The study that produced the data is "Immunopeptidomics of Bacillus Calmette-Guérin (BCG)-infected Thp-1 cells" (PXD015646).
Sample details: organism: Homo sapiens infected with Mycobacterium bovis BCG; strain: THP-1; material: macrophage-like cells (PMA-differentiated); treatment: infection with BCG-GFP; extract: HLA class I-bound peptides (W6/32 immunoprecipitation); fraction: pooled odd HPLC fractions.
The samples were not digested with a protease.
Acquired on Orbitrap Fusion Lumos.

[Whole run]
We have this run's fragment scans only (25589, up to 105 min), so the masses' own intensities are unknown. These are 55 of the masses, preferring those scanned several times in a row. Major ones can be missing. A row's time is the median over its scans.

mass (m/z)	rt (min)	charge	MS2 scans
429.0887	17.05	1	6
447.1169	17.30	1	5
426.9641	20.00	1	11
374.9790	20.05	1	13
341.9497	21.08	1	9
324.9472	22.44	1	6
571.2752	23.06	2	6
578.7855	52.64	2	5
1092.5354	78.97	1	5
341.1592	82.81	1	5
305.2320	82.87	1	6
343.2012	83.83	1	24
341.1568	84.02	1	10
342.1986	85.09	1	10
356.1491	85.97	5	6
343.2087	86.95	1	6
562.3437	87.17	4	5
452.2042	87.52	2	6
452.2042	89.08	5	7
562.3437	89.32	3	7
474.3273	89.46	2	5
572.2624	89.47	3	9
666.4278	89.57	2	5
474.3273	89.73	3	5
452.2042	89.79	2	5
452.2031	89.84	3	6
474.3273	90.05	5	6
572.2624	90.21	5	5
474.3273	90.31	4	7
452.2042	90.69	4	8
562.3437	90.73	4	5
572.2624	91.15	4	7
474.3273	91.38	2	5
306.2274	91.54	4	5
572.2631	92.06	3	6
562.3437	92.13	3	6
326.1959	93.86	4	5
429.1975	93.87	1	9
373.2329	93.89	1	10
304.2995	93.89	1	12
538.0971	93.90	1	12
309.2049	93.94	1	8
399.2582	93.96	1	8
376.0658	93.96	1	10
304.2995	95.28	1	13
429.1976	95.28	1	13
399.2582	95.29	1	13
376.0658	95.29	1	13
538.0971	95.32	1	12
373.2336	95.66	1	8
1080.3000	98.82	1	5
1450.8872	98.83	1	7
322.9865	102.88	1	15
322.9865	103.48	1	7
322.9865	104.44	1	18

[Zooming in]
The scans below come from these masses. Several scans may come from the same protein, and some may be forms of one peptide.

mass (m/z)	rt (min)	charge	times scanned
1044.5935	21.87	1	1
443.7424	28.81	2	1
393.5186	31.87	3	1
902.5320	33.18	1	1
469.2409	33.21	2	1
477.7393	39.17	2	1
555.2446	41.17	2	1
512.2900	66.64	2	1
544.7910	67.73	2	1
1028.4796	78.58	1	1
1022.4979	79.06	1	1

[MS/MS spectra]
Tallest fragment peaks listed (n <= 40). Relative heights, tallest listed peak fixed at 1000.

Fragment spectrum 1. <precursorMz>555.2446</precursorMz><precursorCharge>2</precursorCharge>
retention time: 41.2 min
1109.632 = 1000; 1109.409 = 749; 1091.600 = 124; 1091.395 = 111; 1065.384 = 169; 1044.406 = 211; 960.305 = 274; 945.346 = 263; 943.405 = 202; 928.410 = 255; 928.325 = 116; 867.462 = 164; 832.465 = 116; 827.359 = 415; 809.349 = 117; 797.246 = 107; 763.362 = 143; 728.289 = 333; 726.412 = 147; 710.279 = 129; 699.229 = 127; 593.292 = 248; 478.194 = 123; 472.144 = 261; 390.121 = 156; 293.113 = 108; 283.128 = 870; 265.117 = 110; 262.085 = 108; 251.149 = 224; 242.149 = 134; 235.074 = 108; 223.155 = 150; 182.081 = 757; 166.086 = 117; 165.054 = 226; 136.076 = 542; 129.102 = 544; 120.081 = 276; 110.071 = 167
Ion assignments: 136.076 imm. Y, 182.081 y1, 235.074 b2, 265.117 y2-H2O, 283.128 y2, 478.194 b4, 710.279 b6-H2O, 728.289 b6, 763.362 b7-CH4SO, 809.349 b7-H2O, 827.359 b7, 928.410 b8
Top hit: SM[Oxidation]KDYSVTY, probability 99%

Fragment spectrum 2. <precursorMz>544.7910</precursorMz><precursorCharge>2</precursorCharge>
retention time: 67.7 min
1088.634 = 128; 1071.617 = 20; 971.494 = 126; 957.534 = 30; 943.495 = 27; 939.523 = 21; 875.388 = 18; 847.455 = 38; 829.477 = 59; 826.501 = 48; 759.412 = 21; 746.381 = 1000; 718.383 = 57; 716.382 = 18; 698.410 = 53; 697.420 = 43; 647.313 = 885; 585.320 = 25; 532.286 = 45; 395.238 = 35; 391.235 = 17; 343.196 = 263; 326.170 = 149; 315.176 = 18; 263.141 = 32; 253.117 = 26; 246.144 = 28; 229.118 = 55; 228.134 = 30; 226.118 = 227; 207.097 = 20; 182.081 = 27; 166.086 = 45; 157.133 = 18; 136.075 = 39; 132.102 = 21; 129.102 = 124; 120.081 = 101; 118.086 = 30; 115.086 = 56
Ion assignments: 118.086 y1, 120.081 imm. F, 226.118 int PQ, 228.134 y2-H2O, 229.118 y2-NH3, 246.144 y2, 326.170 y3-NH3, 343.196 y3, 532.286 b4, 647.313 b5, 718.383 a6, 746.381 b6, 943.495 a8, 971.494 b8
Top hit: RLFDDVPQV, probability 99%
Probably mixed in: KLLDDIKML [z=2] - 132.102 y1, 263.141 y2, 391.235 y3, 585.320 b5, 698.410 b6, 826.501 b7, 847.455 y7, 957.534 b8

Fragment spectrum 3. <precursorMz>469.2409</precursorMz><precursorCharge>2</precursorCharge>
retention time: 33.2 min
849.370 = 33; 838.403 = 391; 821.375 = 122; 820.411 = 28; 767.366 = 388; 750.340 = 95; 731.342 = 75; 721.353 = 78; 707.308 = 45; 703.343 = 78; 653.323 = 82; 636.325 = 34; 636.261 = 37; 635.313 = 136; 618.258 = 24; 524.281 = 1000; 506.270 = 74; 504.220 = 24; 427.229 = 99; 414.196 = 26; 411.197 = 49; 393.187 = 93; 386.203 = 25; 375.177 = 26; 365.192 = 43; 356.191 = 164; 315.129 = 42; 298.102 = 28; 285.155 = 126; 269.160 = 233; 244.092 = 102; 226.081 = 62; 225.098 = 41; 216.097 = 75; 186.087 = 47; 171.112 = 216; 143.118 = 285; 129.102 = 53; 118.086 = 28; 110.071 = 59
Ion assignments: 110.071 imm. H, 143.118 a2, 171.112 b2, 186.087 int AN, 216.097 int NE-CO, 225.098 int SH, 226.081 int NE-H2O, 244.092 int NE, 269.160 y2, 285.155 b3, 315.129 int ANE, 356.191 y3, 375.177 y7-H2O++, 386.203 a4, 393.187 int PASH, 414.196 b4, 427.229 y4, 506.270 y5-H2O, 524.281 y5, 635.313 y6-H2O, 653.323 y6, 750.340 y7-NH3, 767.366 y7, 821.375 y8-NH3, 838.403 y8
Top hit: VANEPASHL, probability 99%

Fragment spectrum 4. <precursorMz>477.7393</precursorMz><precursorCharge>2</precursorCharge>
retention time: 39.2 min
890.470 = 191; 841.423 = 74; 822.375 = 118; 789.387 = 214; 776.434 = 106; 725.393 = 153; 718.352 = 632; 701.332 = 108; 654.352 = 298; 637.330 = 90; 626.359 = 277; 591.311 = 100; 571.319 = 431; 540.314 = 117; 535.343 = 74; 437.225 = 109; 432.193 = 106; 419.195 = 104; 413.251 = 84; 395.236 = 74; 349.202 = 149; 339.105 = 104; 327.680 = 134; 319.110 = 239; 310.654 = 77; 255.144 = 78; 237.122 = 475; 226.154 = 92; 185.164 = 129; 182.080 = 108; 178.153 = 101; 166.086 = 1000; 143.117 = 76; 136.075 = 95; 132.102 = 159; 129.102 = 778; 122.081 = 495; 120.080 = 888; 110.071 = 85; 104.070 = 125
Ion assignments: 120.080 imm. F, 166.086 y1, 237.122 y2, 395.236 b4-H2O, 413.251 b4, 419.195 int LTGM[Oxidation], 571.319 b6, 591.311 y6-CH4SO, 654.352 b7-CH4SO, 701.332 b7-NH3, 718.352 b7, 725.393 b8-CH4SO, 789.387 b8
Top hit: NGKLTGM[Oxidation]AF, probability 99%

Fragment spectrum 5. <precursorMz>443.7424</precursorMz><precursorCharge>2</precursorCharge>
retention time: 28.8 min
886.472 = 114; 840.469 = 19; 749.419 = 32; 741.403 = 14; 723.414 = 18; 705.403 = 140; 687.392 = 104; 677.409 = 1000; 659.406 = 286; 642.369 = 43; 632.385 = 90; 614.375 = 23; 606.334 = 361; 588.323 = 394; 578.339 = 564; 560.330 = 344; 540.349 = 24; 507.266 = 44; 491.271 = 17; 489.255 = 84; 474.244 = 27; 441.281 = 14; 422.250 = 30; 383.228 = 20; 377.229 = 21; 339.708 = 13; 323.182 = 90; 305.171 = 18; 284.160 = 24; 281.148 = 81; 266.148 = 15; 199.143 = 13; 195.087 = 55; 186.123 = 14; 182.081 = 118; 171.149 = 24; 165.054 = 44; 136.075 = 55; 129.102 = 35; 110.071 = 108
Ion assignments: 110.071 imm. H, 136.075 imm. Y, 182.081 y1, 195.087 b2, 266.148 int PSV-H2O, 281.148 y2, 284.160 int PSV, 305.171 b3-H2O, 323.182 b3, 383.228 int PSVV, 489.255 b5-H2O, 507.266 b5, 578.339 a6, 588.323 b6-H2O, 606.334 b6, 677.409 a7, 687.392 b7-H2O, 705.403 b7, 749.419 y7, 886.472 precursor
Top hit: HGKPSVVY, probability 99%

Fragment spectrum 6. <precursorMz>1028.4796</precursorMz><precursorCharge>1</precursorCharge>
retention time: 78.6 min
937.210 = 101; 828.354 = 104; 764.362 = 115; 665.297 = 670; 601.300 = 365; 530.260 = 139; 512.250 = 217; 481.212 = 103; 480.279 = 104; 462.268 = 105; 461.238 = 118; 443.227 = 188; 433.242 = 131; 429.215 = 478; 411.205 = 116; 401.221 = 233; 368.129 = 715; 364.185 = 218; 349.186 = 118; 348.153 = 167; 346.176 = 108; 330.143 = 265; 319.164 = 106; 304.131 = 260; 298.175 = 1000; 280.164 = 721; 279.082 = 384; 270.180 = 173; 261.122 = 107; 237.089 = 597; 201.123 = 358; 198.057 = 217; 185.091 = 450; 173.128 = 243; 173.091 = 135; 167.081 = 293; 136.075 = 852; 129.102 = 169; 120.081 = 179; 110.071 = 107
Ion assignments: 136.075 imm. Y, 173.091 y2-CH4SO, 173.128 a2, 201.123 b2, 237.089 y2, 280.164 int PSI-H2O, 298.175 int PSI, 304.131 y3-CH4SO, 330.143 int YPS-H2O, 348.153 int YPS, 364.185 b3, 368.129 y3, 429.215 int PSIM, 433.242 a4, 443.227 b4-H2O, 461.238 b4, 481.212 y4, 530.260 b5-H2O, 601.300 y6-CH4SO, 665.297 y6, 764.362 y7-CH4SO, 828.354 y7
Top hit: SLYPSIMM[Oxidation]A, probability 90%; alternatively SLYPSIM[Oxidation]MA, probability 5%
Positional isomers that this scan does not fully resolve.

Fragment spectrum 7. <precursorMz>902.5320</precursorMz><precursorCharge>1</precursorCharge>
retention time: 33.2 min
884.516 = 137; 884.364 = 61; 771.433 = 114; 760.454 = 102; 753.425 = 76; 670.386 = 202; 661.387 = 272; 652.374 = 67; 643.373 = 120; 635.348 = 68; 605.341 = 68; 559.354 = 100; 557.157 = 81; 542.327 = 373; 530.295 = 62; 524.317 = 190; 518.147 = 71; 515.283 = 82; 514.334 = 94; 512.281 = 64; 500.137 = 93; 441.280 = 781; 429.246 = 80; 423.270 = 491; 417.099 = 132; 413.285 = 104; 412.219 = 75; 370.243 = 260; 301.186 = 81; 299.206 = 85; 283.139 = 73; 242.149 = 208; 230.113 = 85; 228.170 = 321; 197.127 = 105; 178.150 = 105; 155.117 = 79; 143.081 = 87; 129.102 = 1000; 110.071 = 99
Ion assignments: 143.081 b2, 228.170 int VK, 230.113 int TQ, 242.149 b3, 299.206 int AVK, 301.186 int KAT, 370.243 b4, 413.285 a5, 423.270 b5-H2O, 429.246 int KATQ, 441.280 b5, 514.334 a6, 515.283 y5-H2O, 524.317 b6-H2O, 542.327 b6, 643.373 y6-H2O, 652.374 b7-H2O, 661.387 y6, 670.386 b7, 753.425 b8-H2O, 760.454 y7, 771.433 b8, 884.516 precursor-H2O
Top hit: AAVKATQTL, probability 99%

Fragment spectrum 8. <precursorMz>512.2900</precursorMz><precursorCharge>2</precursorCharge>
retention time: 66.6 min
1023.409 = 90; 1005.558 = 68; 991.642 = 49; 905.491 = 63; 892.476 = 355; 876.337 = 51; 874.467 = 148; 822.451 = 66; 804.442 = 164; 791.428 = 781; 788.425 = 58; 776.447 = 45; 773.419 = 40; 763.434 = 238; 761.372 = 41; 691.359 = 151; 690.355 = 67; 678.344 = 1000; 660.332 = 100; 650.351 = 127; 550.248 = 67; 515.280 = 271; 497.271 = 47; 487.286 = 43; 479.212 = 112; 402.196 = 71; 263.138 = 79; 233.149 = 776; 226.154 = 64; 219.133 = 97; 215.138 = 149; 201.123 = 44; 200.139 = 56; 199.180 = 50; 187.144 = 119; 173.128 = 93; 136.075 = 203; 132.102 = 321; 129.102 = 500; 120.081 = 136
Ion assignments: 132.102 y1, 136.075 imm. Y, 200.139 b2, 215.138 y2-H2O, 233.149 y2, 402.196 b4, 479.212 int SDLY, 487.286 a5, 497.271 b5-H2O, 515.280 b5, 650.351 a6, 660.332 b6-H2O, 678.344 b6, 763.434 a7, 773.419 b7-H2O, 791.428 b7, 874.467 b8-H2O, 892.476 b8
Top hit: KASDLYITL, probability 99%

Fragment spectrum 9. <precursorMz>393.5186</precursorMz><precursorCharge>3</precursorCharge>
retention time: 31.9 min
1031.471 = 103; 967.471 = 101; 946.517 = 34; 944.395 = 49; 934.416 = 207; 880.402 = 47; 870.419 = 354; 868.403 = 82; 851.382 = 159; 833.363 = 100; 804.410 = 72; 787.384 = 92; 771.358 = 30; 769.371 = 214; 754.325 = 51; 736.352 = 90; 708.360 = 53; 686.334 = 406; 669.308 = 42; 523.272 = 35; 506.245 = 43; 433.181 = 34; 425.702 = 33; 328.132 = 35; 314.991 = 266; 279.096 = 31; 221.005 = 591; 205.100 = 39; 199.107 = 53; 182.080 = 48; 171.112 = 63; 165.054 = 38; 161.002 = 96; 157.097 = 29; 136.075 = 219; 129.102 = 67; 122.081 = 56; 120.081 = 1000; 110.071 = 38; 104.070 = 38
Ion assignments: 110.071 imm. H, 120.081 imm. F, 136.075 imm. Y, 171.112 int PT-CO, 182.080 y1, 199.107 int PT, 279.096 y2-NH3, 433.181 y3, 669.308 y5-NH3, 686.334 y5, 736.352 int PTM[Oxidation]PRH, 769.371 y6-CH4SO, 833.363 y6, 870.419 y7-CH4SO, 934.416 y7, 967.471 y8-CH4SO, 1031.471 y8
Top hit: FPTM[Oxidation]PRHNY, probability 99%

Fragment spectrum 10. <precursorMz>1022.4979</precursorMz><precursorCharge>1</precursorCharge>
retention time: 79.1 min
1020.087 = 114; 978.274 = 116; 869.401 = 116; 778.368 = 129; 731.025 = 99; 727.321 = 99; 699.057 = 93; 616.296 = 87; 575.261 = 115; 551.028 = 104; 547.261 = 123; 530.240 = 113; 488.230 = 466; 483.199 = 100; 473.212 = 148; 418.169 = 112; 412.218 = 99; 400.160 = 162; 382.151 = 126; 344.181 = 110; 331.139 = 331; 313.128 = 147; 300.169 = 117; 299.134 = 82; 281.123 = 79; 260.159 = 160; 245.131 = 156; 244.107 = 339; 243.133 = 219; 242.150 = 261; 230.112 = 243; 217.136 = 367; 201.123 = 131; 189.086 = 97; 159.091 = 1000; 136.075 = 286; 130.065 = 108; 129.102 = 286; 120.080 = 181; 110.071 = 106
Ion assignments: 159.091 imm. W, 217.136 a2, 242.150 y2-H2O, 245.131 b2, 260.159 y2, 313.128 int WGS-H2O, 331.139 int WGS, 418.169 int WGSS, 488.230 b4, 575.261 b5, 778.368 y7
Top hit: MLWGSSTQL, probability 98%

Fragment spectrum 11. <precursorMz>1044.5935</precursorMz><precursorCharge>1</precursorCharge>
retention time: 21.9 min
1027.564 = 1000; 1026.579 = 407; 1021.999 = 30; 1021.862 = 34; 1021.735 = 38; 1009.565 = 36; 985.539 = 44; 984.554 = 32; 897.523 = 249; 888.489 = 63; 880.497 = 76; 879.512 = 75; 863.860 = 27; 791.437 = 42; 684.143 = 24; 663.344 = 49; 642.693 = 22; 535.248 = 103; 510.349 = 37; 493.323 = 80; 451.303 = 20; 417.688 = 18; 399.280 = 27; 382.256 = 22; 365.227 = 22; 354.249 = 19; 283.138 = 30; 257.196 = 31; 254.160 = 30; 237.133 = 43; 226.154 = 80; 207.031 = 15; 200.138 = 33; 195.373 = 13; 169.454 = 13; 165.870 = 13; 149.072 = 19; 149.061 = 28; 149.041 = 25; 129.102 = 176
Ion assignments: 226.154 int PK, 254.160 b2, 257.196 int KK, 283.138 int PGQ, 354.249 int PKK, 382.256 b3, 451.303 int PKKP, 493.323 b4-NH3, 510.349 b4, 535.248 y5, 663.344 y6, 791.437 y7, 879.512 b8, 888.489 y8, 1026.579 precursor-H2O, 1027.564 precursor-NH3
Top hit: RPKKPGQSF, probability 99%

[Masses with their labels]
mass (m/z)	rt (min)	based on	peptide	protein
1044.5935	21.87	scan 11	RPKKPGQSF	U2SURP
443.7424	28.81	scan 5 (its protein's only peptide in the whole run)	HGKPSVVY	RER1 (rests on one peptide)
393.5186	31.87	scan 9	FPTM[Oxidation]PRHNY	FADS1 (or a close relative)
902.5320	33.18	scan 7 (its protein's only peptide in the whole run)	AAVKATQTL	MIDEAS (rests on one peptide)
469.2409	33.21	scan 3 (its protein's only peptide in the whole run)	VANEPASHL	GUSB (rests on one peptide)
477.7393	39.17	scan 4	NGKLTGM[Oxidation]AF	GAPDH
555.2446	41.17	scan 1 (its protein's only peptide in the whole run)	SM[Oxidation]KDYSVTY	CPD (rests on one peptide)
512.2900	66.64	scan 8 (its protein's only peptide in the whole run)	KASDLYITL	CERS2 (rests on one peptide)
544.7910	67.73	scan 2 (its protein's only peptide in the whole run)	RLFDDVPQV	DNAAF5 (rests on one peptide)
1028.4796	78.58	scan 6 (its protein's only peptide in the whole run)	SLYPSIMM[Oxidation]A (site uncertain)	POLD1 (rests on one peptide)
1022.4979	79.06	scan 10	MLWGSSTQL	DOCK11